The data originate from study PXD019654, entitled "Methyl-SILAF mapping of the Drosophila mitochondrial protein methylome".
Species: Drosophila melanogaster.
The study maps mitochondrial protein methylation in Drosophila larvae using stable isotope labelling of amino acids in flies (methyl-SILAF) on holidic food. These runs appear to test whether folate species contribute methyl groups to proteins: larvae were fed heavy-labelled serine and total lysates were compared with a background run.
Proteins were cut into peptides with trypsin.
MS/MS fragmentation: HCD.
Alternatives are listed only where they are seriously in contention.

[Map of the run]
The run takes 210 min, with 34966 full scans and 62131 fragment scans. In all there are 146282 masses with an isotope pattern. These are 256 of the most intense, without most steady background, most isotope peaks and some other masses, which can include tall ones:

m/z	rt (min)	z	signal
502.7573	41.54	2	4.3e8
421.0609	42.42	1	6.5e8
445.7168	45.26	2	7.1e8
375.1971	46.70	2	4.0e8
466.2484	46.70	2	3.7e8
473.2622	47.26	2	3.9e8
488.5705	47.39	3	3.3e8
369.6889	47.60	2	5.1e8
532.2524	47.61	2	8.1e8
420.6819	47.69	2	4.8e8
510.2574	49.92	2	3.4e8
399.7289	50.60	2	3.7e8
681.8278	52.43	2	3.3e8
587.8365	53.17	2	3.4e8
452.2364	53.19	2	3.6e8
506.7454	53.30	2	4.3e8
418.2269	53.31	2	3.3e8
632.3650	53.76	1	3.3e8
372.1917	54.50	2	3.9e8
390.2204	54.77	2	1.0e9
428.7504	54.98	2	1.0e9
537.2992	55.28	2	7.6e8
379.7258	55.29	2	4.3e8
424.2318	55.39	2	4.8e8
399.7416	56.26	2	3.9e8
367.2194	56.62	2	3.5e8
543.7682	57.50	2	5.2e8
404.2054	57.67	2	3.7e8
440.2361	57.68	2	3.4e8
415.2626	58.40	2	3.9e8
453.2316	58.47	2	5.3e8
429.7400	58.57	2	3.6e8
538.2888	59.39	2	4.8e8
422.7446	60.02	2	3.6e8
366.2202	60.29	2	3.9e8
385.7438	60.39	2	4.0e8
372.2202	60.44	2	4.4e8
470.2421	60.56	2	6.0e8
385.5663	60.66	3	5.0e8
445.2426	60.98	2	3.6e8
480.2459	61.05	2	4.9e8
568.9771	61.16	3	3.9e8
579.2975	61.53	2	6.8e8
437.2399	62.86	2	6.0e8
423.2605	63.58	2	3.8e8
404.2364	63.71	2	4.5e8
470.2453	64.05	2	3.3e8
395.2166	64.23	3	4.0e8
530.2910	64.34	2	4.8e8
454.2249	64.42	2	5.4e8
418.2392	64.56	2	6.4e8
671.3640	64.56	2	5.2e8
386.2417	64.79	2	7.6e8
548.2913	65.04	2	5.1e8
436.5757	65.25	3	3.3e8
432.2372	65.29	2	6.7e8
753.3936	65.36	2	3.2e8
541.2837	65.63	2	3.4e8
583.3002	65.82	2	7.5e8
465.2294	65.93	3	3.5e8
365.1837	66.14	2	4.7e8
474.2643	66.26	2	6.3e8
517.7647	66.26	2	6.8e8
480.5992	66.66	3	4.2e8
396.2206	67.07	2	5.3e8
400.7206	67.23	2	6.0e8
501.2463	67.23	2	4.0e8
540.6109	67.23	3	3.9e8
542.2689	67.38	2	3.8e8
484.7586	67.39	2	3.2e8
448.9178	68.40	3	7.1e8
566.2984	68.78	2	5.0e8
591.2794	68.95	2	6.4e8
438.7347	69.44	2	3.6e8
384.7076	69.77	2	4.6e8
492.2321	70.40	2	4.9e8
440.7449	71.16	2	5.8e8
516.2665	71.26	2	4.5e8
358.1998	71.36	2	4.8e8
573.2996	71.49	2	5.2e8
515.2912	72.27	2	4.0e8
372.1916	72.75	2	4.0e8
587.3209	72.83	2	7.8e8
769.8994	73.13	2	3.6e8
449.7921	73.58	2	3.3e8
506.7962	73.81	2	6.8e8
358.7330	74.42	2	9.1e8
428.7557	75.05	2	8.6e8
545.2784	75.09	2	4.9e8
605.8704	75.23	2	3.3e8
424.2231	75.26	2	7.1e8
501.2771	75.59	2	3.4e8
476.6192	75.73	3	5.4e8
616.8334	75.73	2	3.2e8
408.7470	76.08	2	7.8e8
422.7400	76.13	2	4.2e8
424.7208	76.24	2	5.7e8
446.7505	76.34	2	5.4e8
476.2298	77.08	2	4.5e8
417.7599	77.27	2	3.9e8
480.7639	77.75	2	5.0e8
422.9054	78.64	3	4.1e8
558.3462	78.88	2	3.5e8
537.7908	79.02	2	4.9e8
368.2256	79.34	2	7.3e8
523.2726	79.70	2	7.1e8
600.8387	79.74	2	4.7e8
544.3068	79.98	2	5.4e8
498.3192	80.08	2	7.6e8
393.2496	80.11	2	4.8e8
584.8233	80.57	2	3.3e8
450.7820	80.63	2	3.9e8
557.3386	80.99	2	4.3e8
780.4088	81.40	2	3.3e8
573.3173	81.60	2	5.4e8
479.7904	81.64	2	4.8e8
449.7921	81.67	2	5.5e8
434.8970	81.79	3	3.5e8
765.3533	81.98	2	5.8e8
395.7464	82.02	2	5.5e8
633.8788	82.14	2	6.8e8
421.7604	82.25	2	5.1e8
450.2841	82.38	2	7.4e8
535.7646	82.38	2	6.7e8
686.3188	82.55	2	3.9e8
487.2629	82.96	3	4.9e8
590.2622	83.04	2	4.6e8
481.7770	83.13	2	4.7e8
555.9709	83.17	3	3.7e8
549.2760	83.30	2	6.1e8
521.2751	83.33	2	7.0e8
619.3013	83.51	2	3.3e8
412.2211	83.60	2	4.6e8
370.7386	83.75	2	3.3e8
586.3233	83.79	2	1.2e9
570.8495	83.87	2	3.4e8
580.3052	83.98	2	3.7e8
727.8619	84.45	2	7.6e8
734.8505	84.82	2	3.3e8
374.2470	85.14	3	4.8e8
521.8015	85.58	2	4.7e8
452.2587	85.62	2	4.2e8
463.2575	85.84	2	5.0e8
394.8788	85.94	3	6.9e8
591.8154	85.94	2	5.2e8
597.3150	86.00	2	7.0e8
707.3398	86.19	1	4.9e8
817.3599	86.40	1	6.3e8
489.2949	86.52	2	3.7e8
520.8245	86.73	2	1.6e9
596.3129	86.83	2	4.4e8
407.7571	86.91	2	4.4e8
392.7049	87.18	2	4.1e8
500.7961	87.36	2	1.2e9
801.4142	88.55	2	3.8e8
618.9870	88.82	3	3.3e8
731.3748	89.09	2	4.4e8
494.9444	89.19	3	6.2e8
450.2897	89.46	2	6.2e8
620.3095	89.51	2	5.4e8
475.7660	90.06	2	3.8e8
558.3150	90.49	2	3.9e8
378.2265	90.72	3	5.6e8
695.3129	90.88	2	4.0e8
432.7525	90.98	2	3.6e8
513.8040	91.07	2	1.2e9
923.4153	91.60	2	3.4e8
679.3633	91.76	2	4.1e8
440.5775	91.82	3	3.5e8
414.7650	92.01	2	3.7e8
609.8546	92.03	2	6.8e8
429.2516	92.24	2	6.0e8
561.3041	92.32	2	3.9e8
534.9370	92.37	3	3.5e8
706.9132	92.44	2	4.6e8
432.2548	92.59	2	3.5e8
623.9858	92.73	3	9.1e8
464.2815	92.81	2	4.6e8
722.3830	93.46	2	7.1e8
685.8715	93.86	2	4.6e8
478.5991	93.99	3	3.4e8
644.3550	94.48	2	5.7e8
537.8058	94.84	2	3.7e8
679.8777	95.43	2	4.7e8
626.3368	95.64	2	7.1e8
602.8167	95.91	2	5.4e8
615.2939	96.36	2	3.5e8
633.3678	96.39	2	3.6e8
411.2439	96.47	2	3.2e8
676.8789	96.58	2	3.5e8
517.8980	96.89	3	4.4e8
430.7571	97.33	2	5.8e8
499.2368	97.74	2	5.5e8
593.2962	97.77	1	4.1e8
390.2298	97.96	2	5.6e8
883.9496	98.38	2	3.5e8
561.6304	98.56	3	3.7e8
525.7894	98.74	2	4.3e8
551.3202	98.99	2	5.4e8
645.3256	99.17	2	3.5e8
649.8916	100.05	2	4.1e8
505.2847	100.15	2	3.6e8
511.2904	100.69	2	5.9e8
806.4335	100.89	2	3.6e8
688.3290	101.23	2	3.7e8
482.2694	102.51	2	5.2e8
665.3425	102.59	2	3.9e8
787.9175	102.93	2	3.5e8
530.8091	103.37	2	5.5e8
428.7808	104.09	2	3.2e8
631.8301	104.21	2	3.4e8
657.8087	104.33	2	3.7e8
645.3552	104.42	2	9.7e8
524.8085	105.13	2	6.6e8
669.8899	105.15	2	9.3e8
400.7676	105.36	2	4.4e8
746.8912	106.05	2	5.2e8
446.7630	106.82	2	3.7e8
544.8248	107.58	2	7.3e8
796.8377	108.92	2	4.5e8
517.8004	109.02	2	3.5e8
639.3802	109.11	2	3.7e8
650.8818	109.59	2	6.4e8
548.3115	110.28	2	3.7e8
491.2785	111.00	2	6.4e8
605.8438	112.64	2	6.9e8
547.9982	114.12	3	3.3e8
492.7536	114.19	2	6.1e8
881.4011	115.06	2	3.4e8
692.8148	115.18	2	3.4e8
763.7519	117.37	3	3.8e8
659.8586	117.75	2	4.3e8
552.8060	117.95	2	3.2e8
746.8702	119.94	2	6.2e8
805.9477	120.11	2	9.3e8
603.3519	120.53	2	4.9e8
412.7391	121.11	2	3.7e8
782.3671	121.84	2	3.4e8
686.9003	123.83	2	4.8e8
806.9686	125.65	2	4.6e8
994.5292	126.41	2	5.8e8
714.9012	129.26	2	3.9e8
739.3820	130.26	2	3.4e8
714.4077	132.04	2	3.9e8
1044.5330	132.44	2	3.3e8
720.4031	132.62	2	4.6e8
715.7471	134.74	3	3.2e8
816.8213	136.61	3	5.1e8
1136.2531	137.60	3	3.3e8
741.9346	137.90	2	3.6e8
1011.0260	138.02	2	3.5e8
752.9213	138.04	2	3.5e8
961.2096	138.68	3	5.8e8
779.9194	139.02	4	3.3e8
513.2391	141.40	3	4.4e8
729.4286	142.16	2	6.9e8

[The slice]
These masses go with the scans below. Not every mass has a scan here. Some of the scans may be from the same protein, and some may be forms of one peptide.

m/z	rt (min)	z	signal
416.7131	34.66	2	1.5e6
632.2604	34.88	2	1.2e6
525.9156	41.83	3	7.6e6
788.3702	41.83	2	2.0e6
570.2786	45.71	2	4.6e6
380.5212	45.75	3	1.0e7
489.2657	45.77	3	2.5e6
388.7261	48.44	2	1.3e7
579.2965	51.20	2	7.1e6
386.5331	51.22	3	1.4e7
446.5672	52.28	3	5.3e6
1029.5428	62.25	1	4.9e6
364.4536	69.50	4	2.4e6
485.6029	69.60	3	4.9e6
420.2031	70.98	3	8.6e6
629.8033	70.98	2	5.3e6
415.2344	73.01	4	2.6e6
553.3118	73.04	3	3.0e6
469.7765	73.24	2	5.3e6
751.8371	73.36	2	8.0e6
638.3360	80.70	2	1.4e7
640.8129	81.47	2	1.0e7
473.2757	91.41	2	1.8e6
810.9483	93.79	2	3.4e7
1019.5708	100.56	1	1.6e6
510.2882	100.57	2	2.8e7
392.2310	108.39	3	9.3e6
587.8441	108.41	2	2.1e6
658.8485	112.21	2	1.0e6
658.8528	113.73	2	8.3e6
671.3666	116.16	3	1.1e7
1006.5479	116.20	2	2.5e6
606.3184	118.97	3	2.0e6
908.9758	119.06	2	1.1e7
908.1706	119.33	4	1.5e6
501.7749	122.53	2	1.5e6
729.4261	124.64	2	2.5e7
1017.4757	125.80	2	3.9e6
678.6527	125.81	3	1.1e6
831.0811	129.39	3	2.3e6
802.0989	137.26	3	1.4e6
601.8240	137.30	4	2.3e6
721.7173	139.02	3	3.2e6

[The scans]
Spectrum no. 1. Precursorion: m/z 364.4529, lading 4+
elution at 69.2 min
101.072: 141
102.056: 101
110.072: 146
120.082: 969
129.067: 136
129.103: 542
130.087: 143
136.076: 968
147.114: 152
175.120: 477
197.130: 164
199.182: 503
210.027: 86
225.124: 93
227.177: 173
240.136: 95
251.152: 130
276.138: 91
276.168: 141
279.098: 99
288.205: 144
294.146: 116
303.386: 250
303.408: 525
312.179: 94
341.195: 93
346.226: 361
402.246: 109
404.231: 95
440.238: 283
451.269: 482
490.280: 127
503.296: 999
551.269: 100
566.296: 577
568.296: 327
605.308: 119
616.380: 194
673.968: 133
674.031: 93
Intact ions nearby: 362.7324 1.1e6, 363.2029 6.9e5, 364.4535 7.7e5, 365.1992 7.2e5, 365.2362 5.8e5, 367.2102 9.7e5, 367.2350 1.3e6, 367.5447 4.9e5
Match: KQFEQLIQQHR
Chance of being right: 99%
Protein: 5-demethoxyubiquinone hydroxylase, mitochondrial (Coq7, Q9W3W4)
Peaks accounted for: Q immonium (101.072); E immonium (102.056); H immonium (110.072); F immonium (120.082); y1 (175.120); b2-NH3 (240.136); y4-NH3++ (276.138); y2 (312.179); y5++ (341.195); b3 (404.231); y3 (440.238); y4-NH3 (551.269); y4 (568.296)

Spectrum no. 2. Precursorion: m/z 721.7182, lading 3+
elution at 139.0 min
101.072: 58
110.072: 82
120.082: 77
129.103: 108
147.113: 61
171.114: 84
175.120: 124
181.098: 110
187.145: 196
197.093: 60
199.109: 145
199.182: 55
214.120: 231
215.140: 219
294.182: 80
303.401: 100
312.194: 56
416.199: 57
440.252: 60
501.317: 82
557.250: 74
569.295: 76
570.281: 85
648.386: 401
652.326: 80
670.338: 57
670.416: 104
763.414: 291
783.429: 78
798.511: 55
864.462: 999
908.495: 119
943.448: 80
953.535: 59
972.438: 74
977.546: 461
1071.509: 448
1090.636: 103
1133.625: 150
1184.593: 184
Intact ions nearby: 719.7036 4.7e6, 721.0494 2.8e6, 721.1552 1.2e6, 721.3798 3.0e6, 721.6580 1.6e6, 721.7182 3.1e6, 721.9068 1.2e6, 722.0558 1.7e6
Match: VNMAVHSFGQIITDFNLVR selected as M+2
Chance of being right: 99%
Protein: LD37516p (Dmel\CG11771, Q9VC06)
Peaks accounted for: Q immonium (101.072); H immonium (110.072); F immonium (120.082); internal-AV (171.114); y1 (175.120); internal-IT-CO (187.145); b2-NH3 (197.093); b2 (214.120); internal-IT (215.140); b4 (416.199); y4 (501.317); y5 (648.386); b6 (652.326); y6 (763.414); y7 (864.462); b9 (943.448); y8 (977.546); b10 (1071.509); y9 (1090.636); b11 (1184.593)

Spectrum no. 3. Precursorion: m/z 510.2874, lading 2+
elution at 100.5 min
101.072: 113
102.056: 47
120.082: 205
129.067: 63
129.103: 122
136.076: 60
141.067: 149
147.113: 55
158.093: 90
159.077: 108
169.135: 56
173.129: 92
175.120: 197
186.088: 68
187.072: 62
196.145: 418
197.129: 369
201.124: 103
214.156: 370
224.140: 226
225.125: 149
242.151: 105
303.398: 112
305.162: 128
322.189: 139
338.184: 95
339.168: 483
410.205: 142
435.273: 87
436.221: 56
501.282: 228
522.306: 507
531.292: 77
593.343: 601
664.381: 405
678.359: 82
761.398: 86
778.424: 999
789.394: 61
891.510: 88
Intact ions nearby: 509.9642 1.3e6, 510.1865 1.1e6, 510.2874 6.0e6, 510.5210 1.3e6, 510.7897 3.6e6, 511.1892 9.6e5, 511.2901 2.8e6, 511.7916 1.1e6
Match: QLNAASIFR
Chance of being right: 99%
Protein: LD37516p (Dmel\CG11771, Q9VC06)
Peaks accounted for: a1 (101.072); F immonium (120.082); internal-AS-H2O (141.067); y1-NH3 (158.093); internal-AS (159.077); internal-SI-CO (173.129); y1 (175.120); internal-NA (186.088); internal-SI (201.124); a2 (214.156); b2-H2O (224.140); b2-NH3 (225.125); b2 (242.151); y2-NH3 (305.162); y2 (322.189); b3-H2O (338.184); b3-NH3 (339.168); b4-NH3 (410.205); y3 (435.273); prec-H2O++ (501.282); y4 (522.306); y5 (593.343); y6 (664.381); y7-NH3 (761.398); y7 (778.424); y8 (891.510)

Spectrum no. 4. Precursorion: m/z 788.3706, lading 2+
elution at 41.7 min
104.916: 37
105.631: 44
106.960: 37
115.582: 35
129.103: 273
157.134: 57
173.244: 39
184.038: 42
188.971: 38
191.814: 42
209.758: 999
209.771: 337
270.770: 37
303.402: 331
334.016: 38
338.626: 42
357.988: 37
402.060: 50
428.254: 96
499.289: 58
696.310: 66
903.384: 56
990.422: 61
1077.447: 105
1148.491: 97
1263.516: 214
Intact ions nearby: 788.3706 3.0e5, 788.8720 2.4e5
Match: ALKDASSDSGPDEQR
Chance of being right: 90%
Protein: LD37516p (Dmel\CG11771, Q9VC06)
Peaks accounted for: a2 (157.134); b4 (428.254); b5 (499.289); y13++ (696.310); y8 (903.384); y9 (990.422); y10 (1077.447); y11 (1148.491); y12 (1263.516)

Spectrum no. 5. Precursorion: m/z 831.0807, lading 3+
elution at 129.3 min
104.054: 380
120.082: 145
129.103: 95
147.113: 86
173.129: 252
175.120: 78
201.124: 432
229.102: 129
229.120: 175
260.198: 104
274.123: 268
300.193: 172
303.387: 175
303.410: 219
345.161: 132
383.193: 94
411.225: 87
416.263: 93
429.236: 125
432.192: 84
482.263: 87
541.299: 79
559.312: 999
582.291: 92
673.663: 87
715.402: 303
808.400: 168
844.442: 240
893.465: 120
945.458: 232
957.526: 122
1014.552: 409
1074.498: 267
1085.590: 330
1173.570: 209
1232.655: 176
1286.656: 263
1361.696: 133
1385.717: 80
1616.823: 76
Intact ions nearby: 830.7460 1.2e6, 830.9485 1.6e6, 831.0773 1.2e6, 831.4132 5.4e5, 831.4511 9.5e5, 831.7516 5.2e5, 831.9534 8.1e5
Match: AAMAC(cam)TVAVETVIVEHYNDQLR selected as M+1
Chance of being right: 99%
Protein: 5-demethoxyubiquinone hydroxylase, mitochondrial (Coq7, Q9W3W4)
Peaks accounted for: M immonium (104.054); y1 (175.120); b3 (274.123); b4 (345.161); y3 (416.263); internal-VETV (429.236); internal-AC(cam)TV (432.192); y6 (808.400); y15++ (893.465); y7 (945.458); y8 (1074.498); y9 (1173.570); y10 (1286.656); y11 (1385.717)

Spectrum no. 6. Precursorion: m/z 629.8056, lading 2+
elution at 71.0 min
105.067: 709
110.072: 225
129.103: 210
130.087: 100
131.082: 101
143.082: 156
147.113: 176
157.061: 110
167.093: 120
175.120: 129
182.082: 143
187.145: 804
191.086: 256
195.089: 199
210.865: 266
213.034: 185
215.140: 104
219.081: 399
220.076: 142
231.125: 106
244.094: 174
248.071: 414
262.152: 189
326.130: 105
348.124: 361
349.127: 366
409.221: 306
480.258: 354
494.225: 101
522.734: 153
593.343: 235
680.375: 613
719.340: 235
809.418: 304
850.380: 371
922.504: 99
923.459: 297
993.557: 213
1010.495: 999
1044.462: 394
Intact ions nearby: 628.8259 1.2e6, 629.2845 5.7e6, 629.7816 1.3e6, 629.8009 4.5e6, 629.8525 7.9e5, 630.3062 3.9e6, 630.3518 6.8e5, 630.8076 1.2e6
Match: TIGHMWEQEK
Chance of being right: 90%
Protein: 5-demethoxyubiquinone hydroxylase, mitochondrial (Coq7, Q9W3W4)
Peaks accounted for: H immonium (110.072); y1-H2O (129.103); y1-NH3 (130.087); y1 (147.113); a2 (187.145); b2 (215.140); internal-GHM (326.130); b4 (409.221); y7++ (494.225); y8++ (522.734); y5 (719.340); y6 (850.380); y8 (1044.462)
Likely co-fragmented peptide: SC(cam)SNESLAFSR [z=2] - y1 (175.120); b2 (248.071); y2 (262.152); y4 (480.258); y5 (593.343); y6 (680.375); y7 (809.418); y8 (923.459); y9 (1010.495)

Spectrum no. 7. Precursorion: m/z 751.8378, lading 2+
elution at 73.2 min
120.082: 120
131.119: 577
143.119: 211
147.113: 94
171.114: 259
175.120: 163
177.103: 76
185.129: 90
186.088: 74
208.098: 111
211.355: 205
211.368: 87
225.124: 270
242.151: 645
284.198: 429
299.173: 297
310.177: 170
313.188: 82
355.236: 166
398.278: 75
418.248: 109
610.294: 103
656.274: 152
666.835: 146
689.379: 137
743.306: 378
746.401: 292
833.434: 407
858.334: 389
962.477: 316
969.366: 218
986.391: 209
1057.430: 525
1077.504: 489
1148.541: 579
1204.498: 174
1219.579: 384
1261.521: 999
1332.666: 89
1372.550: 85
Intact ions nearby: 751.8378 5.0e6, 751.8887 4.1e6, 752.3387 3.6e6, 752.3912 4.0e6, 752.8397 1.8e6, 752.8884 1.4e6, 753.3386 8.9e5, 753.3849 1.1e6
Match: LQGFAQDSGC(cam)EYK
Chance of being right: 99%
Protein: LD37516p (Dmel\CG11771, Q9VC06)
Peaks accounted for: F immonium (120.082); y1 (147.113); internal-QG (186.088); b2-NH3 (225.124); b2 (242.151); b3 (299.173); y2 (310.177); y5 (656.274); y6 (743.306); y7 (858.334); y8-NH3 (969.366); y8 (986.391); y9 (1057.430); y10 (1204.498); y11 (1261.521); y12-NH3 (1372.550)
Likely co-fragmented peptide: GILAADESGPTMGKR [z=2] - b2 (171.114); y1 (175.120); b3 (284.198); b4 (355.236); y6 (689.379); y7 (746.401); y8 (833.434); y9 (962.477); y10 (1077.504); y11 (1148.541); y12 (1219.579); y13 (1332.666)

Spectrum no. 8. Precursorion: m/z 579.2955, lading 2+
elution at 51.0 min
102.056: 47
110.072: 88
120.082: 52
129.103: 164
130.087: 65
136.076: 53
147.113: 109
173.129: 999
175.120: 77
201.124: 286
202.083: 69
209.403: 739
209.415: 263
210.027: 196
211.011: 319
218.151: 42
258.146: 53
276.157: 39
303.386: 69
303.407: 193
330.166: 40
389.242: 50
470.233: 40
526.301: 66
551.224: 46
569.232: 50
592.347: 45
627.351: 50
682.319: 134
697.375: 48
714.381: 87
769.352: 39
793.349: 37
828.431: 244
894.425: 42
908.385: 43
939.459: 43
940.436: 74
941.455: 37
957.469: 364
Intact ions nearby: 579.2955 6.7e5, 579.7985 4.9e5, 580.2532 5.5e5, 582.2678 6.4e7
Match: SLENSTHIEK
Chance of being right: 99%
Protein: LD37516p (Dmel\CG11771, Q9VC06)
Peaks accounted for: E immonium (102.056); H immonium (110.072); y1-H2O (129.103); y1-NH3 (130.087); y1 (147.113); a2 (173.129); b2 (201.124); internal-NS (202.083); y2-H2O (258.146); y2 (276.157); b3 (330.166); y3 (389.242); y8-H2O++ (470.233); y4 (526.301); y5 (627.351); y6 (714.381); b7 (769.352); y7 (828.431); y8-H2O (939.459); y8-NH3 (940.436); y8 (957.469)

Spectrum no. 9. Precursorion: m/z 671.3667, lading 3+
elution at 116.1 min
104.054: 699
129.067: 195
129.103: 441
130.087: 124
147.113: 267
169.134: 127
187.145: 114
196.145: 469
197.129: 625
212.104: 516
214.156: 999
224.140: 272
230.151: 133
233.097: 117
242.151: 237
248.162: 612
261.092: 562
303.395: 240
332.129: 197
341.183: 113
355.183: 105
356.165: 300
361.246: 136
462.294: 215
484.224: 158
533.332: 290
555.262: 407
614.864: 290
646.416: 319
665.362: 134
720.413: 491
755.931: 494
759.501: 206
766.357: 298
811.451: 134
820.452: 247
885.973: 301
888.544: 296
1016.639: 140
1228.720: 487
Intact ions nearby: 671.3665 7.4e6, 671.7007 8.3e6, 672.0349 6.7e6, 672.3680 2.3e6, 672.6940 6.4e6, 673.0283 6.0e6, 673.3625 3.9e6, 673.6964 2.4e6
Match: QIMEAPNPDKELLATITK
Chance of being right: 99%
Protein: 5-demethoxyubiquinone hydroxylase, mitochondrial (Coq7, Q9W3W4)
Peaks accounted for: M immonium (104.054); y1-H2O (129.103); y1-NH3 (130.087); y1 (147.113); internal-PN (212.104); a2 (214.156); b2-H2O (224.140); y2-H2O (230.151); internal-ME-CO (233.097); b2 (242.151); y2 (248.162); internal-ME (261.092); internal-MEA (332.129); internal-PDK (341.183); b3-H2O (355.183); b3-NH3 (356.165); y3 (361.246); y4 (462.294); b4-H2O (484.224); y5 (533.332); b5-H2O (555.262); y11++ (614.864); y6 (646.416); prec-H2O+++ (665.362); y13++ (720.413); y14++ (755.931); y7 (759.501); b7-H2O (766.357); y15-H2O++ (811.451); y15++ (820.452); y16++ (885.973); y8 (888.544); y9 (1016.639); y11 (1228.720)

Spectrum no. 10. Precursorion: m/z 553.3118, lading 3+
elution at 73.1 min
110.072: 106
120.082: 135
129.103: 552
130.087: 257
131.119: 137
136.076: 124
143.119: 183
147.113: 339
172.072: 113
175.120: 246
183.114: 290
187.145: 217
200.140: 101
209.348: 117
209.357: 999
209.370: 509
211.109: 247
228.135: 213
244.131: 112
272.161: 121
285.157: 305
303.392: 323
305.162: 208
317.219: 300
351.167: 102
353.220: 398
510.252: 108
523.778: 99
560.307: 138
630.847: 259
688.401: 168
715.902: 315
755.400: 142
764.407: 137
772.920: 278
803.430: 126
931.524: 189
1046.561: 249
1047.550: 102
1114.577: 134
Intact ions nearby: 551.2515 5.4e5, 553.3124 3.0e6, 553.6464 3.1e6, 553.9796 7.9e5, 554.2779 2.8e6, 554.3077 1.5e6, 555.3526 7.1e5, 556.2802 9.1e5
Match: LNGLTLDKDKQDGLK
Chance of being right: 99%
Protein: LD37516p (Dmel\CG11771, Q9VC06)
Peaks accounted for: y1-H2O (129.103); y1-NH3 (130.087); y1 (147.113); internal-NG (172.072); a2 (200.140); b2-NH3 (211.109); b2 (228.135); internal-DK (244.131); internal-GLT (272.161); b3 (285.157); y3 (317.219); y9++ (523.778); y5 (560.307); y11++ (630.847); y6 (688.401); y13++ (715.902); y14-NH3++ (764.407); y14++ (772.920); y7 (803.430); y8 (931.524); y9 (1046.561)

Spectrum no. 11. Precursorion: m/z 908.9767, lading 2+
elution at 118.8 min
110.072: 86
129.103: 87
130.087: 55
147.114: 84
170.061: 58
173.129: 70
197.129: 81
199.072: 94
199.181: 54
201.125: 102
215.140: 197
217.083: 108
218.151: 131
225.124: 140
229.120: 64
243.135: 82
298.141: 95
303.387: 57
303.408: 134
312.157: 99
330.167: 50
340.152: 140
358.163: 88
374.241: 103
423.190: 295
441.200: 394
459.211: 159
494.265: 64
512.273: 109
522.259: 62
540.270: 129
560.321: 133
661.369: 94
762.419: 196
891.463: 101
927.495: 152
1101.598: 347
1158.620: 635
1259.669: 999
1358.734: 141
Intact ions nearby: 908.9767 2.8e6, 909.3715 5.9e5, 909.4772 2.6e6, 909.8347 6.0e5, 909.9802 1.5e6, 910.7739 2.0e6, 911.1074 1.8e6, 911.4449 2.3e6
Match: ELDTVTGPLETTWGVAK
Chance of being right: 99%
Protein: LD37516p (Dmel\CG11771, Q9VC06)
Peaks accounted for: y1-H2O (129.103); y1-NH3 (130.087); y1 (147.114); internal-DT-H2O (199.072); y2-NH3 (201.125); a2 (215.140); internal-DT (217.083); y2 (218.151); b2-H2O (225.124); internal-LD (229.120); b2 (243.135); a3 (330.167); b3-H2O (340.152); b3 (358.163); y4 (374.241); b4-H2O (441.200); b4 (459.211); y9-NH3++ (494.265); b5-H2O (540.270); y5 (560.321); y6 (661.369); y7 (762.419); y8 (891.463); y10 (1101.598); y11 (1158.620); y12 (1259.669); y13 (1358.734)

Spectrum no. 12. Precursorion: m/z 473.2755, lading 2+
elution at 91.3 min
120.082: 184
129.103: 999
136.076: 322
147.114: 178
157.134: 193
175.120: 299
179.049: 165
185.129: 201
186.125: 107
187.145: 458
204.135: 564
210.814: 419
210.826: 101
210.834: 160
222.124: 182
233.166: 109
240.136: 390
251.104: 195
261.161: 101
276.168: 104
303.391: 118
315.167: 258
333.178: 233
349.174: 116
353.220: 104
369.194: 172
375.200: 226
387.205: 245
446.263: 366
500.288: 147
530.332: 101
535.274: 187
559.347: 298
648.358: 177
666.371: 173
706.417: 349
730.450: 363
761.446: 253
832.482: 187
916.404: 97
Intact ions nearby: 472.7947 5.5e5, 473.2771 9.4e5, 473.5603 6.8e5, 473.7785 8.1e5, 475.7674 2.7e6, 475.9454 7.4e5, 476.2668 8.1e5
Match: (pyro)-QKFLLEGK
Chance of being right: 99%
Protein: LD37516p (Dmel\CG11771, Q9VC06)
Peaks accounted for: F immonium (120.082); y1-H2O (129.103); y1 (147.114); y2-H2O (186.125); y2 (204.135); b2-H2O (222.124); b2 (240.136); y3-H2O (315.167); y3 (333.178); b3-H2O (369.194); b3 (387.205); y4 (446.263); b4 (500.288); y5 (559.347); y6 (706.417)
Likely co-fragmented peptide: IALLSVSDK [z=2] - b2 (185.129); y3 (349.174); y5 (535.274); y6 (648.358); y7 (761.446); y8 (832.482)

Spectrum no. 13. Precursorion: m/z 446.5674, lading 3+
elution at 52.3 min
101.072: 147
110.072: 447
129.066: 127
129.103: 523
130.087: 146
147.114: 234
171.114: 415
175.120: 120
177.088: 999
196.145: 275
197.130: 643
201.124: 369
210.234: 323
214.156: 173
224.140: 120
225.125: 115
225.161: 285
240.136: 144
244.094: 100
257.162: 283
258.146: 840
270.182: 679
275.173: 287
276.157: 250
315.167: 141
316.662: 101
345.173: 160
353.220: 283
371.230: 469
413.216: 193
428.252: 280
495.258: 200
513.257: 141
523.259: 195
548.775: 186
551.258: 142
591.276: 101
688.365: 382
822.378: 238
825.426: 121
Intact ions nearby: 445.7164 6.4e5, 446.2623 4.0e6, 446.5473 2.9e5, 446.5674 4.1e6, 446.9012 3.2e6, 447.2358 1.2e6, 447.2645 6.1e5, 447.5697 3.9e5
Match: QLAAEHGLQDQK
Chance of being right: 90%
Protein: LD37516p (Dmel\CG11771, Q9VC06)
Peaks accounted for: a1 (101.072); H immonium (110.072); y1-H2O (129.103); y1-NH3 (130.087); y1 (147.114); a2 (214.156); b2-H2O (224.140); b2-NH3 (225.125); y2-H2O (257.162); y2-NH3 (258.146); y2 (275.173); b6-H2O++ (316.662); b7-H2O++ (345.173); y7++ (413.216); b5-H2O (495.258); b10-H2O++ (523.259); y10++ (548.775); y6 (688.365); y7 (825.426)

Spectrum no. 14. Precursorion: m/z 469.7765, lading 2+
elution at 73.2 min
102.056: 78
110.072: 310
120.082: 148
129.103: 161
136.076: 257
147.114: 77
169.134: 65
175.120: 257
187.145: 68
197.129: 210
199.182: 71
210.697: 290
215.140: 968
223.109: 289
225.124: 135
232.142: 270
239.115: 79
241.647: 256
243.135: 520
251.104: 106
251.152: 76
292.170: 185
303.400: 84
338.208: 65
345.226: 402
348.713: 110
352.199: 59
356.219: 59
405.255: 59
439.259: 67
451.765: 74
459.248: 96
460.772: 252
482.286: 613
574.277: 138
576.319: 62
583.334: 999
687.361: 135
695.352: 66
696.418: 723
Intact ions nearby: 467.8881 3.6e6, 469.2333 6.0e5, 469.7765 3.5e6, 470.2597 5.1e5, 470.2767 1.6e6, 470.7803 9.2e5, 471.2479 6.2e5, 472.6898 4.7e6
Match: ELLTHLGR
Chance of being right: 99%
Protein: LD37516p (Dmel\CG11771, Q9VC06)
Peaks accounted for: a1 (102.056); H immonium (110.072); y1 (175.120); a2 (215.140); b2-H2O (225.124); y2 (232.142); internal-TH (239.115); y4++ (241.647); b2 (243.135); internal-HL (251.152); y5++ (292.170); b3-H2O (338.208); y3 (345.226); y6++ (348.713); internal-LTH (352.199); b3 (356.219); y7++ (405.255); b4-H2O (439.259); prec-H2O++ (460.772); y4 (482.286); b5-H2O (576.319); y5 (583.334); y6 (696.418)

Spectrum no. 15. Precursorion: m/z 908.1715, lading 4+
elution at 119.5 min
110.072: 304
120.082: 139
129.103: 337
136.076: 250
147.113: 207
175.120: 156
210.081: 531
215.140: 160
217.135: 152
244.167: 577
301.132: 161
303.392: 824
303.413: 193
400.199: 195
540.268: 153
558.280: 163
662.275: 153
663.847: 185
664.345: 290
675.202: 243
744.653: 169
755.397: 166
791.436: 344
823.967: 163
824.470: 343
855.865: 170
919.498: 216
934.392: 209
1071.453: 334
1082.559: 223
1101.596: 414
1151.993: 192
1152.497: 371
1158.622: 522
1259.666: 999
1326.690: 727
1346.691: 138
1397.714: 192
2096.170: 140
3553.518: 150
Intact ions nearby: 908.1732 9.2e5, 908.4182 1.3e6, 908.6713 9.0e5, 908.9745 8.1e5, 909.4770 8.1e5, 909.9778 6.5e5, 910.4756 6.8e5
Match: FRDEEQEHHDTGIDHGAEQAPFYQAMTEVIK selected as M+1
Chance of being right: 90%
Protein: 5-demethoxyubiquinone hydroxylase, mitochondrial (Coq7, Q9W3W4)
Peaks accounted for: H immonium (110.072); F immonium (120.082); y1-H2O (129.103); Y immonium (136.076); y1 (147.113); b10++ (662.275); y11++ (663.847); y11++ M+1 (664.345); b19+++ (744.653); y7 (791.436); y8 (919.498); b7 (934.392); b8 (1071.453); y9 (1082.559); b20++ (1151.993); b20++ M+1 (1152.497); y11 (1326.690); y12 (1397.714)

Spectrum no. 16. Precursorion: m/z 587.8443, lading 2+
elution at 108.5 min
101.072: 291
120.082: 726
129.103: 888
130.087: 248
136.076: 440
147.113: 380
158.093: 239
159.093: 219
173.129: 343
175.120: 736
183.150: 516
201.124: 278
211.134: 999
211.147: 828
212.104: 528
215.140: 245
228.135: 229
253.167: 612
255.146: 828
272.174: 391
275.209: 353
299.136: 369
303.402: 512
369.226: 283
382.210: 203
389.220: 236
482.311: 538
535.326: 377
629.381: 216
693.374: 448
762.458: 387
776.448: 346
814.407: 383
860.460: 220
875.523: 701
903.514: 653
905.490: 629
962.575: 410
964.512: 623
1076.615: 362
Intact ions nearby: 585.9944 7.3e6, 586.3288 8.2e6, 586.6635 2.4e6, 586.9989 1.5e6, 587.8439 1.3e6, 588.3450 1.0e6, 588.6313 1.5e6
Match: LREFFPLPR
Chance of being right: 99%
Protein: LD37516p (Dmel\CG11771, Q9VC06)
Peaks accounted for: F immonium (120.082); y1-NH3 (158.093); y1 (175.120); b2-NH3 (253.167); y2-NH3 (255.146); y2 (272.174); b3-NH3 (382.210); y4 (482.311); y5 (629.381); b5 (693.374); y6 (776.448); a7 (875.523); b7 (903.514); y7 (905.490)

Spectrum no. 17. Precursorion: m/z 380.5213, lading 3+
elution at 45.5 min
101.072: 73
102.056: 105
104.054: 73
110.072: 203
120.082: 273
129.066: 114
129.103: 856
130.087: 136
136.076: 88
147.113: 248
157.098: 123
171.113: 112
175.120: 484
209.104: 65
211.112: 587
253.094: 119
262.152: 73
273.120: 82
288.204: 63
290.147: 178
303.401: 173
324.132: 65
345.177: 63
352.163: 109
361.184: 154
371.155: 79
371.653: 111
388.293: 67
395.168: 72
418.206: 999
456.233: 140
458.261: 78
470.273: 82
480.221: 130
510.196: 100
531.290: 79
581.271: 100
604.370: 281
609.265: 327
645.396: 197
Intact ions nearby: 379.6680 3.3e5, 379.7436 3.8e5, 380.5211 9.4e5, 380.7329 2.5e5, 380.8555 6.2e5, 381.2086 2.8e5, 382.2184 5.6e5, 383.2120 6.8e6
Match: VDHAGELGADR
Chance of being right: 99%
Protein: 5-demethoxyubiquinone hydroxylase, mitochondrial (Coq7, Q9W3W4)
Peaks accounted for: E immonium (102.056); H immonium (110.072); y1 (175.120); y2-NH3 (273.120); y2 (290.147); internal-DHA (324.132); b3 (352.163); y3 (361.184); internal-HAGE (395.168); y4 (418.206); b5 (480.221); y5 (531.290); a6 (581.271); b6 (609.265)

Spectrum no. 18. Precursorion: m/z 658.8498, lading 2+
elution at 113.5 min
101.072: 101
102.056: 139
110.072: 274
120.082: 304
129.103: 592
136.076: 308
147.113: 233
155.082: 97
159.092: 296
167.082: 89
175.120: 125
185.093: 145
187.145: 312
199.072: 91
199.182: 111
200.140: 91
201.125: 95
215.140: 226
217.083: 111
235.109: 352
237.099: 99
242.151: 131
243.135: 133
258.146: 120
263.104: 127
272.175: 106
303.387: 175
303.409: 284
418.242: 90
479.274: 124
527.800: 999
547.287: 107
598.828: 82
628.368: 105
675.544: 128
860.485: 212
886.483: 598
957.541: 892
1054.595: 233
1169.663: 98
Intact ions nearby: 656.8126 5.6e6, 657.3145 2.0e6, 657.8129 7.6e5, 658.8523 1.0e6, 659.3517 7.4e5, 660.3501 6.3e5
Match: DFPPSLLEATAR
Chance of being right: 99%
Protein: LD37516p (Dmel\CG11771, Q9VC06)
Peaks accounted for: E immonium (102.056); F immonium (120.082); y1 (175.120); a2 (235.109); b2 (263.104); y4 (418.242); y9++ (479.274); y10++ (527.800); y5 (547.287); y8 (860.485); y9 (957.541); y10 (1054.595)

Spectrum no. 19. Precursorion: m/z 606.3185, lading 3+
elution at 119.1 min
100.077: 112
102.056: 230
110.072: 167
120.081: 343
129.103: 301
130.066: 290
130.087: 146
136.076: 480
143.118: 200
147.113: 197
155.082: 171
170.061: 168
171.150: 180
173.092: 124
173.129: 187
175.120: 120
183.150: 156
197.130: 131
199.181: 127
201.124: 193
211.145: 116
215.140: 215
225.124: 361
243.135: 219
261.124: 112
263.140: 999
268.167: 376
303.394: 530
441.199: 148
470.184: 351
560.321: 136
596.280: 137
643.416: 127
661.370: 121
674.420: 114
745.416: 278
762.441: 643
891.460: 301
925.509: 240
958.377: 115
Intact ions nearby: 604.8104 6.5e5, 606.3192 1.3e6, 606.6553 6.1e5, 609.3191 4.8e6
Same neutral mass as scan 11, at another charge and at about the same time. Shared peaks include scan 11's b2, y1, y5, y6 and y8.
Match: ELDTVTGPLETTWGVAK
Chance of being right: 90%
Protein: LD37516p (Dmel\CG11771, Q9VC06)
Peaks accounted for: a1 (102.056); y1-H2O (129.103); y1-NH3 (130.087); y1 (147.113); y2-NH3 (201.124); a2 (215.140); b2-H2O (225.124); b2 (243.135); internal-GPL (268.167); b4-H2O (441.199); y5 (560.321); y6 (661.370); y8 (891.460)

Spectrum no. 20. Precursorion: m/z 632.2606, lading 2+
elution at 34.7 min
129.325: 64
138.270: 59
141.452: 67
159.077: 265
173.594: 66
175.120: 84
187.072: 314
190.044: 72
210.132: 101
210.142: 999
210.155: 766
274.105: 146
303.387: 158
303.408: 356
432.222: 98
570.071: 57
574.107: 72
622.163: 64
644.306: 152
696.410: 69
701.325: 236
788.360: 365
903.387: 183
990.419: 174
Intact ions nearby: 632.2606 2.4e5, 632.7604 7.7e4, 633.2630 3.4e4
Relative to scan 4, this peptide measures about 312.22 Da lighter. Recurring here: scan 4's y8 and y9. Shifted by that mass: that scan's b5 to 187.072 (b2 here).
Match: DASSDSGPDEQR
Chance of being right: 99%
Protein: LD37516p (Dmel\CG11771, Q9VC06)
Peaks accounted for: a2 (159.077); y1 (175.120); b2 (187.072); b3 (274.105); y3 (432.222); y5 (644.306); y6 (701.325); y7 (788.360); y8 (903.387); y9 (990.419)

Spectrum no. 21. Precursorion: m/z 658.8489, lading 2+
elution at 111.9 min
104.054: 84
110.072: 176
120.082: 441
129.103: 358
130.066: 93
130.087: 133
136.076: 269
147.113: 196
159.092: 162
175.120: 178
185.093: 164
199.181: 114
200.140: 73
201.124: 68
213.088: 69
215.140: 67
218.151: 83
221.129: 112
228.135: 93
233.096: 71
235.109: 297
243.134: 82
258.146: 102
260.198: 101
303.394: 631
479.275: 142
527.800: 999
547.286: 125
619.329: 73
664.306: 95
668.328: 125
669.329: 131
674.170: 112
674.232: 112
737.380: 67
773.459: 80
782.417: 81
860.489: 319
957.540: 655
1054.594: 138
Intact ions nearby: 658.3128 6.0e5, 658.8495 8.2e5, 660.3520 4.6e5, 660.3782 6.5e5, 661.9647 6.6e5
Same precursor as scan 18, but 2 min earlier. The peaks in common include scan 18's y1, y5, y8, y9, y9++, y10 and y10++.
Match: DFPPSLLEATAR
Chance of being right: 99%
Protein: LD37516p (Dmel\CG11771, Q9VC06)
Peaks accounted for: F immonium (120.082); y1 (175.120); internal-PS (185.093); internal-SL (201.124); internal-LE-CO (215.140); a2 (235.109); internal-LE (243.134); y9++ (479.275); y10++ (527.800); y5 (547.286); y7 (773.459); y8 (860.489); y9 (957.540); y10 (1054.594)

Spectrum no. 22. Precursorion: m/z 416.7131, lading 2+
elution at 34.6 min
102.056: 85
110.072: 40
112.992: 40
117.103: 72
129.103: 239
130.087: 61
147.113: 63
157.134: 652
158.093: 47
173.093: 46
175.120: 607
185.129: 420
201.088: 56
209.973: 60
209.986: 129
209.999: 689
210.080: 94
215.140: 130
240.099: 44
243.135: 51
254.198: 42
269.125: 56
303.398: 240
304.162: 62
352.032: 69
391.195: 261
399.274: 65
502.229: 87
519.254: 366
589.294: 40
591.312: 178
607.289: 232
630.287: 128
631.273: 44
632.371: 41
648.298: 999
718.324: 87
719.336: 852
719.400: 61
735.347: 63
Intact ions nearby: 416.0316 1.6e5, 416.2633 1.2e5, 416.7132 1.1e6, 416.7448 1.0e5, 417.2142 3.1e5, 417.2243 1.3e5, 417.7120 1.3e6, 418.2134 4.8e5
Match: LAEQSER
Chance of being right: 99%
Protein: 14-3-3 protein zeta (14-3-3zeta, P29310)
Peaks accounted for: E immonium (102.056); a2 (157.134); y1-NH3 (158.093); internal-AE-CO (173.093); y1 (175.120); b2 (185.129); internal-AE (201.088); y2 (304.162); y3 (391.195); y4-NH3 (502.229); y4 (519.254); y5-H2O (630.287); y5-NH3 (631.273); y5 (648.298); y6 (719.336)

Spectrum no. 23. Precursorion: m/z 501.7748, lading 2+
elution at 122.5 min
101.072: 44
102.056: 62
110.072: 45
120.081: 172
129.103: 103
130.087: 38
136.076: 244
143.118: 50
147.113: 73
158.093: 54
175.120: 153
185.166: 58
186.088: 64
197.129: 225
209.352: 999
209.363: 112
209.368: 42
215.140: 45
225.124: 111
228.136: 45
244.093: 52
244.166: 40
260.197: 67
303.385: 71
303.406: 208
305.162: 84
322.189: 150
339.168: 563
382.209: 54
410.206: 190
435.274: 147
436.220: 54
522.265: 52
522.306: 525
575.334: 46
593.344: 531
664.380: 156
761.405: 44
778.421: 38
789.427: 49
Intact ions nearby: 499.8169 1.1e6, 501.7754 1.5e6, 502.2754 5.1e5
Relative to scan 3, this peptide measures about 17.03 Da lighter. Shared peaks include scan 3's y1, y2, y3, y4, y5, y6 and y7. Moved by the same mass: scan 3's b2 to 225.124.
Match: (pyro)-QLNAASIFR
Chance of being right: 99%
Protein: LD37516p (Dmel\CG11771, Q9VC06)
Peaks accounted for: Q immonium (101.072); F immonium (120.081); y1-NH3 (158.093); y1 (175.120); internal-NA (186.088); a2 (197.129); b2 (225.124); internal-LN (228.136); y2-NH3 (305.162); y2 (322.189); b3 (339.168); a4 (382.209); b4 (410.206); y3 (435.274); y4 (522.306); y5-H2O (575.334); y5 (593.344); y6 (664.380); y7-NH3 (761.405); y7 (778.421)

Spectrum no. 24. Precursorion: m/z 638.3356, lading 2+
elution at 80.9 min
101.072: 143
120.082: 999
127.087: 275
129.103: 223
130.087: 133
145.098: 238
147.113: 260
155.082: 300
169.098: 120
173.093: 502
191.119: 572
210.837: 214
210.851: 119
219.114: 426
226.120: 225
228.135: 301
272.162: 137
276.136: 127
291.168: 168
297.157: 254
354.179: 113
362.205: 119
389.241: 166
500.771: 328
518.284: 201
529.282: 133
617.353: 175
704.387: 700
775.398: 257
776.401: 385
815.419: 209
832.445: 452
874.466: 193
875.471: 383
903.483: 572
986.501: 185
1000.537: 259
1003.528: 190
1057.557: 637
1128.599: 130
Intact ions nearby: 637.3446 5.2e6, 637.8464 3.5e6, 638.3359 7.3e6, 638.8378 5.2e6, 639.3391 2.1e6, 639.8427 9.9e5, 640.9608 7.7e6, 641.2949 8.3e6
Match: FAGPAQSVELEK
Chance of being right: 99%
Protein: LD37516p (Dmel\CG11771, Q9VC06)
Peaks accounted for: Q immonium (101.072); F immonium (120.082); internal-GP-CO (127.087); y1-H2O (129.103); y1-NH3 (130.087); y1 (147.113); internal-GP (155.082); internal-PA (169.098); a2 (191.119); b2 (219.114); internal-AGP (226.120); b3 (276.136); internal-PAQ (297.157); internal-GPAQ (354.179); y3 (389.241); y9++ (500.771); y4 (518.284); y10++ (529.282); y5 (617.353); y6 (704.387); y7-NH3 (815.419); y7 (832.445); y8 (903.483); y9 (1000.537); y10 (1057.557); y11 (1128.599)

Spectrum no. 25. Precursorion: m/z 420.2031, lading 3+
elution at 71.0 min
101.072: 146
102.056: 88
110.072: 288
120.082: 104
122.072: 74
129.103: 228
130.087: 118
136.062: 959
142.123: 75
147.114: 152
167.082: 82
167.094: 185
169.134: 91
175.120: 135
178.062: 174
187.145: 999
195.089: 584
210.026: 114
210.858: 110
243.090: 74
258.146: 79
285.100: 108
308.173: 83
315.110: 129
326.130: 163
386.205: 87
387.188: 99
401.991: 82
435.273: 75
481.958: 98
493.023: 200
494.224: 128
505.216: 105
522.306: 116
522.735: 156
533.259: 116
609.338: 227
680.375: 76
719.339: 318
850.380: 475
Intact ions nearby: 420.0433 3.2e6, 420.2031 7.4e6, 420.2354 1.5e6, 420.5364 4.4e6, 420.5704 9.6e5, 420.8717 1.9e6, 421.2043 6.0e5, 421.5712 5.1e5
The same neutral mass as scan 6, at another charge and at about the same time. Recurring here: that scan's y1, y5, y6, y7++ and y8++.
Match: TIGHMWEQEK
Chance of being right: 99%
Protein: 5-demethoxyubiquinone hydroxylase, mitochondrial (Coq7, Q9W3W4)
Peaks accounted for: Q immonium (101.072); E immonium (102.056); H immonium (110.072); y1-H2O (129.103); y1-NH3 (130.087); y1 (147.114); a2 (187.145); y2-H2O (258.146); internal-IGH (308.173); internal-GHM (326.130); y3-H2O (386.205); y3-NH3 (387.188); y7++ (494.224); y8++ (522.735); y4 (533.259); y5 (719.339); y6 (850.380)
Likely co-fragmented peptide: KHAEIASSFIR [z=3] - y1 (175.120); y3 (435.273); y4 (522.306); y5 (609.338); y6 (680.375)

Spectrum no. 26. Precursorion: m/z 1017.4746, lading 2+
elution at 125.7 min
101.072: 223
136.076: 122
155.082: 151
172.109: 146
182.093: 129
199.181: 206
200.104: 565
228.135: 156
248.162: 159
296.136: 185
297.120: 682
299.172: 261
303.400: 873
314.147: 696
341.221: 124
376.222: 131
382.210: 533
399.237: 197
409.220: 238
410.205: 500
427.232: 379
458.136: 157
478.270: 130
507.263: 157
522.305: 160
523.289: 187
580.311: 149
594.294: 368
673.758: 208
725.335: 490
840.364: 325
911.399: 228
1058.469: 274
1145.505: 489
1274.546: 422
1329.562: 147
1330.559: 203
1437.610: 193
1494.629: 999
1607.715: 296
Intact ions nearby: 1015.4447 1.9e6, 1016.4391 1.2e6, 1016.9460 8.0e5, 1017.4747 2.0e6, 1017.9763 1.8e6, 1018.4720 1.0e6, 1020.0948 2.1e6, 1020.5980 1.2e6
Match: QANLLGYESFADMSMQTK
Chance of being right: 99%
Protein: LD37516p (Dmel\CG11771, Q9VC06)
Peaks accounted for: a1 (101.072); Y immonium (136.076); a2 (172.109); b2-H2O (182.093); b2 (200.104); internal-NL (228.135); y2 (248.162); b3-H2O (296.136); b3-NH3 (297.120); internal-ANL (299.172); b3 (314.147); internal-NLL (341.221); y3 (376.222); a4 (399.237); b4-H2O (409.220); b4-NH3 (410.205); b4 (427.232); y4 (507.263); b5-H2O (522.305); b5-NH3 (523.289); b6-NH3 (580.311); y5 (594.294); y6 (725.335); y7 (840.364); y8 (911.399); y9 (1058.469); y10 (1145.505); y11 (1274.546); y12 (1437.610); y13 (1494.629); y14 (1607.715)

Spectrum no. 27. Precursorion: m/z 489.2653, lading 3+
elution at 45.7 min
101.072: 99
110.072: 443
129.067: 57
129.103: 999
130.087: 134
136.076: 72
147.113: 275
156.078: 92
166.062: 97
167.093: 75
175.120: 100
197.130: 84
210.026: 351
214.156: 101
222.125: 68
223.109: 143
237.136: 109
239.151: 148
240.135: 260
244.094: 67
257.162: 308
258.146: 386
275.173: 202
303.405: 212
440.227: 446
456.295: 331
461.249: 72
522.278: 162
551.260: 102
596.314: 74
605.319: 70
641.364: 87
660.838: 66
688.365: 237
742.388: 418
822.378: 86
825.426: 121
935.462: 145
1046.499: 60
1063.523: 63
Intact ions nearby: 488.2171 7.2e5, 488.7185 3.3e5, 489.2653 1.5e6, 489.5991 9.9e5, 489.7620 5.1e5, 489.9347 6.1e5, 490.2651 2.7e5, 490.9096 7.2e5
Against scan 13, the neutral mass is about 128.09 Da heavier. The peaks in common include that scan's y1, y2, y6 and y7.
Match: KQLAAEHGLQDQK
Chance of being right: 90%
Protein: LD37516p (Dmel\CG11771, Q9VC06)
Peaks accounted for: Q immonium (101.072); H immonium (110.072); y1-H2O (129.103); y1-NH3 (130.087); y1 (147.113); b2-H2O (239.151); b2-NH3 (240.135); b2 (257.162); y2-NH3 (258.146); y2 (275.173); b11++ (596.314); y11++ (605.319); b6 (641.364); y12-NH3++ (660.838); y6 (688.365); y7 (825.426)

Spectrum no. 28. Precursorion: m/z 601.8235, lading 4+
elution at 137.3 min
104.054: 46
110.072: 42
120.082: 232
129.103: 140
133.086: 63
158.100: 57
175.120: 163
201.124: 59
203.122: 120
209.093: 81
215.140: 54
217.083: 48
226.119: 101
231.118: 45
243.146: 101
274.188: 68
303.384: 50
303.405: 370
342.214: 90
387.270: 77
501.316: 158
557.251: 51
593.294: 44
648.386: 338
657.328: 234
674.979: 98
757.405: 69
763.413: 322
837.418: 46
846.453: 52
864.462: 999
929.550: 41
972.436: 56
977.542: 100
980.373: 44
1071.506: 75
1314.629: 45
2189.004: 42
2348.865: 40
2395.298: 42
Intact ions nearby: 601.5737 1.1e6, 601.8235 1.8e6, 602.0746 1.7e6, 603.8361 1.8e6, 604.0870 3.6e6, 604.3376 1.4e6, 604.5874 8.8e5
Match: NKVNMAVHSFGQIITDFNLVR selected as M+1
Chance of being right: 98%
Protein: LD37516p (Dmel\CG11771, Q9VC06)
Peaks accounted for: M immonium (104.054); H immonium (110.072); F immonium (120.082); y1 (175.120); internal-IT (215.140); internal-TD (217.083); b2-NH3 (226.119); b2 (243.146); y2 (274.188); b3 (342.214); y3 (387.270); y4 (501.316); b11++ (593.294); y5 (648.386); b12++ (657.328); b7 (757.405); y6 (763.413); y7-H2O (846.453); y7 (864.462); y8 (977.542)

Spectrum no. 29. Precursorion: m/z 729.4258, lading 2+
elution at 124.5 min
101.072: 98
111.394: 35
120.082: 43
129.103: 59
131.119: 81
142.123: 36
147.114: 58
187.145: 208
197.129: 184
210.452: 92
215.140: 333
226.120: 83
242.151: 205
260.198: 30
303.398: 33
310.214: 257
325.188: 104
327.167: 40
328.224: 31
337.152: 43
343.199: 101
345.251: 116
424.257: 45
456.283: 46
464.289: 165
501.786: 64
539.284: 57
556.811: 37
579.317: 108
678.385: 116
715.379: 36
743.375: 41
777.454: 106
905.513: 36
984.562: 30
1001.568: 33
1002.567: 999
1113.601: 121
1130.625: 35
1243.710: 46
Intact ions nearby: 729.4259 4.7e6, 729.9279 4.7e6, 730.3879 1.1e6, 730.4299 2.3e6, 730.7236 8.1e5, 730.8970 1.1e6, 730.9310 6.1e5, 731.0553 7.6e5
Match: ITLQPQVVDGFLK
Chance of being right: 99%
Protein: LD37516p (Dmel\CG11771, Q9VC06)
Peaks accounted for: Q immonium (101.072); F immonium (120.082); y1-H2O (129.103); y1 (147.114); a2 (187.145); b2-H2O (197.129); b2 (215.140); internal-QP (226.120); internal-LQ (242.151); y2 (260.198); b3-H2O (310.214); internal-PQV (325.188); b3 (328.224); internal-TLQ (343.199); internal-PQVV (424.257); b4 (456.283); y4 (464.289); y9++ (501.786); internal-PQVVD (539.284); y10-H2O++ (556.811); y5 (579.317); y6 (678.385); y7 (777.454); y8 (905.513); y9-H2O (984.562); y9 (1002.567); y10-NH3 (1113.601); y10 (1130.625); y11 (1243.710)

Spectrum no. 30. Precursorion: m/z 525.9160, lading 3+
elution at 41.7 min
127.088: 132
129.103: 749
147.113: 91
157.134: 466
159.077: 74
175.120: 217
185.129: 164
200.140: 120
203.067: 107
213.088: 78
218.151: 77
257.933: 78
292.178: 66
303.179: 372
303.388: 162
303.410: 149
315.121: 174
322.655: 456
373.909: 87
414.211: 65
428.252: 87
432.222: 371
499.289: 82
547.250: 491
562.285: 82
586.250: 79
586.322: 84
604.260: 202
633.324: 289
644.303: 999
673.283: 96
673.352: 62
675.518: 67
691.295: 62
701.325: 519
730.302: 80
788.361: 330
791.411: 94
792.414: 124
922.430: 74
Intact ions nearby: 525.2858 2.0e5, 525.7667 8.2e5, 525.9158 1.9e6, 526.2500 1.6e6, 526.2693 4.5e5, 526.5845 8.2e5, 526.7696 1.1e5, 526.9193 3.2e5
Compared with scan 20, this peptide measures about 312.22 Da heavier. The peaks in common include scan 20's y1, y3, y5, y6 and y7. Moved by the same mass: scan 20's b2 to 499.289 (b5 here), b3 to 586.322 (b6 here).
Match: ALKDASSDSGPDEQR
Chance of being right: 99%
Protein: LD37516p (Dmel\CG11771, Q9VC06)
Peaks accounted for: a2 (157.134); internal-AS (159.077); y1 (175.120); b2 (185.129); internal-SD (203.067); internal-PD (213.088); y2 (303.179); y5++ (322.655); y3-H2O (414.211); b4 (428.252); y3 (432.222); b5 (499.289); y4 (547.250); b6 (586.322); y5 (644.303); b7 (673.352); y6 (701.325); y7 (788.361)

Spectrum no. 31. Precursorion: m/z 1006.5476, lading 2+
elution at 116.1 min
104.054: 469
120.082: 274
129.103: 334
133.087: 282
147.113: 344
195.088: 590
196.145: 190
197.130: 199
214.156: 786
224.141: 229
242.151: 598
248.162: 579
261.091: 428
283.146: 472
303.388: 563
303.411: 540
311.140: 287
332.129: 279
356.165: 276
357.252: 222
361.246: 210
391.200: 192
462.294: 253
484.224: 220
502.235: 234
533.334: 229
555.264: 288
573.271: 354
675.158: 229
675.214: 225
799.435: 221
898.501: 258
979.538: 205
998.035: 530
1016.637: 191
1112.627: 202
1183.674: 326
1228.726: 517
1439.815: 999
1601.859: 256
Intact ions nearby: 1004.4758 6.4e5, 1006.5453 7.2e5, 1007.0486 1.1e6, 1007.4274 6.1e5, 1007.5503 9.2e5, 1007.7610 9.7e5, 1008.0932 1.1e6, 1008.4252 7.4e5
Same neutral mass as scan 9, in a different charge state and at about the same time. Shared peaks include that scan's b2, y1, y2, y3, y4, y5, y9 and y11.
Match: QIMEAPNPDKELLATITK
Chance of being right: 99%
Protein: 5-demethoxyubiquinone hydroxylase, mitochondrial (Coq7, Q9W3W4)
Peaks accounted for: M immonium (104.054); y1-H2O (129.103); y1 (147.113); a2 (214.156); b2-H2O (224.141); b2 (242.151); y2 (248.162); internal-ME (261.091); internal-MEA (332.129); b3-NH3 (356.165); y3 (361.246); y4 (462.294); b4-H2O (484.224); b4 (502.235); y5 (533.334); b5-H2O (555.264); b5 (573.271); prec-NH3++ (998.035); y9 (1016.637); y11 (1228.726); y13 (1439.815)

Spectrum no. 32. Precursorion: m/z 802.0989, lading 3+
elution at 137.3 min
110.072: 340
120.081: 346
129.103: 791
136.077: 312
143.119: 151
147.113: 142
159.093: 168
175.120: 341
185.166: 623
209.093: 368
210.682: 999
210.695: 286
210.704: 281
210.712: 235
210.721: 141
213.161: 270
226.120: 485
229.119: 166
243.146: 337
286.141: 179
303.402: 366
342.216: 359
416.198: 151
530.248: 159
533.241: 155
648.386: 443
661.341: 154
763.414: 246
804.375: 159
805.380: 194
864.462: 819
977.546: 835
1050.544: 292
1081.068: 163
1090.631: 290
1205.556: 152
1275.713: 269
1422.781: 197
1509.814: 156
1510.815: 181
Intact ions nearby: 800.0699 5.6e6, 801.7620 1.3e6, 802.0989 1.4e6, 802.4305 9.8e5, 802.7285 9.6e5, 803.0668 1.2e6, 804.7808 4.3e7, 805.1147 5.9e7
Match: NKVNMAVHSFGQIITDFNLVR selected as M+1
Chance of being right: 99%
Protein: LD37516p (Dmel\CG11771, Q9VC06)
Peaks accounted for: H immonium (110.072); F immonium (120.081); y1 (175.120); internal-LV-CO (185.166); internal-LV (213.161); b2-NH3 (226.120); b2 (243.146); b3 (342.216); internal-VNMA (416.198); y5 (648.386); y6 (763.414); y7 (864.462); y8 (977.546); y19++ (1081.068); y9 (1090.631); y11 (1275.713); y12 (1422.781); y13 (1509.814); y13 M+1 (1510.815)

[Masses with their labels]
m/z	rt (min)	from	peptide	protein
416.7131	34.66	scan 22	LAEQSER	14-3-3zeta
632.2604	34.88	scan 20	DASSDSGPDEQR	LD37516p (Q9VC06)
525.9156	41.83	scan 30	ALKDASSDSGPDEQR	LD37516p (Q9VC06)
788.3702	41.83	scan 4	ALKDASSDSGPDEQR	LD37516p (Q9VC06)
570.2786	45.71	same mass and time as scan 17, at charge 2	VDHAGELGADR	Coq7
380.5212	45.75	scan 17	VDHAGELGADR	Coq7
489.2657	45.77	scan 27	KQLAAEHGLQDQK	LD37516p (Q9VC06)
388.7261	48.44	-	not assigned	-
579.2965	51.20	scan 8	SLENSTHIEK	LD37516p (Q9VC06)
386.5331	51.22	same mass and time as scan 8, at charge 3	SLENSTHIEK	LD37516p (Q9VC06)
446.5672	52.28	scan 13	QLAAEHGLQDQK	LD37516p (Q9VC06)
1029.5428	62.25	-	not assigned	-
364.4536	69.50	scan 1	KQFEQLIQQHR	Coq7
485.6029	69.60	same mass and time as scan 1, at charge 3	KQFEQLIQQHR	Coq7
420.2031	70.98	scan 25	TIGHMWEQEK	Coq7
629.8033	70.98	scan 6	TIGHMWEQEK	Coq7
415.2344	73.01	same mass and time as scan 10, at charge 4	LNGLTLDKDKQDGLK	LD37516p (Q9VC06)
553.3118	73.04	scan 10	LNGLTLDKDKQDGLK	LD37516p (Q9VC06)
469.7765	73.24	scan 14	ELLTHLGR	LD37516p (Q9VC06)
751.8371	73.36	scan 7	LQGFAQDSGC(cam)EYK	LD37516p (Q9VC06)
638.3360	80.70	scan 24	FAGPAQSVELEK	LD37516p (Q9VC06)
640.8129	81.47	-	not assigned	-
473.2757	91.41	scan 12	(pyro)-QKFLLEGK	LD37516p (Q9VC06)
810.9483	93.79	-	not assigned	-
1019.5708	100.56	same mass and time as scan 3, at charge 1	QLNAASIFR	LD37516p (Q9VC06)
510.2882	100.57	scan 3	QLNAASIFR	LD37516p (Q9VC06)
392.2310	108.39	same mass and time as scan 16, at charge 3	LREFFPLPR	LD37516p (Q9VC06)
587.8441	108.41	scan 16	LREFFPLPR	LD37516p (Q9VC06)
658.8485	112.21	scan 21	DFPPSLLEATAR	LD37516p (Q9VC06)
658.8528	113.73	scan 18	DFPPSLLEATAR	LD37516p (Q9VC06)
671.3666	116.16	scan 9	QIMEAPNPDKELLATITK	Coq7
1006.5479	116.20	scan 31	QIMEAPNPDKELLATITK	Coq7
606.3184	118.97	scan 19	ELDTVTGPLETTWGVAK	LD37516p (Q9VC06)
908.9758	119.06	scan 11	ELDTVTGPLETTWGVAK	LD37516p (Q9VC06)
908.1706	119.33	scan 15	FRDEEQEHHDTGIDHGAEQAPFYQAMTEVIK selected as M+1	Coq7
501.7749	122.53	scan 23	(pyro)-QLNAASIFR	LD37516p (Q9VC06)
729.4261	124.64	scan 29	ITLQPQVVDGFLK	LD37516p (Q9VC06)
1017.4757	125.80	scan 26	QANLLGYESFADMSMQTK	LD37516p (Q9VC06)
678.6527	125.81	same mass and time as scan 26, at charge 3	QANLLGYESFADMSMQTK	LD37516p (Q9VC06)
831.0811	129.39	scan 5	AAMAC(cam)TVAVETVIVEHYNDQLR selected as M+1	Coq7
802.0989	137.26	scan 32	NKVNMAVHSFGQIITDFNLVR selected as M+1	LD37516p (Q9VC06)
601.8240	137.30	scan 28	NKVNMAVHSFGQIITDFNLVR selected as M+1	LD37516p (Q9VC06)
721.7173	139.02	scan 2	VNMAVHSFGQIITDFNLVR selected as M+2	LD37516p (Q9VC06)

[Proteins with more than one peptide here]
- Scans 1, 5, 6, 9, 15, 17, 25 and 31: 6 peptides of 5-demethoxyubiquinone hydroxylase, mitochondrial (Coq7, Q9W3W4). These scans cover residues 58-68, 85-94, 98-108 and 136-206 of its 219 residues.
- Scans 2, 3, 4, 7, 8, 10, 11, 12, 13, 14, 16, 18, 19, 20, 21, 23, 24, 26, 27, 28, 29, 30 and 32: 18 peptides of LD37516p (Dmel\CG11771, Q9VC06). These scans cover residues 93-118, 156-170, 173-203, 210-242, 254-266, 292-301, 309-326, 344-368 and 380-401 of its 730 residues.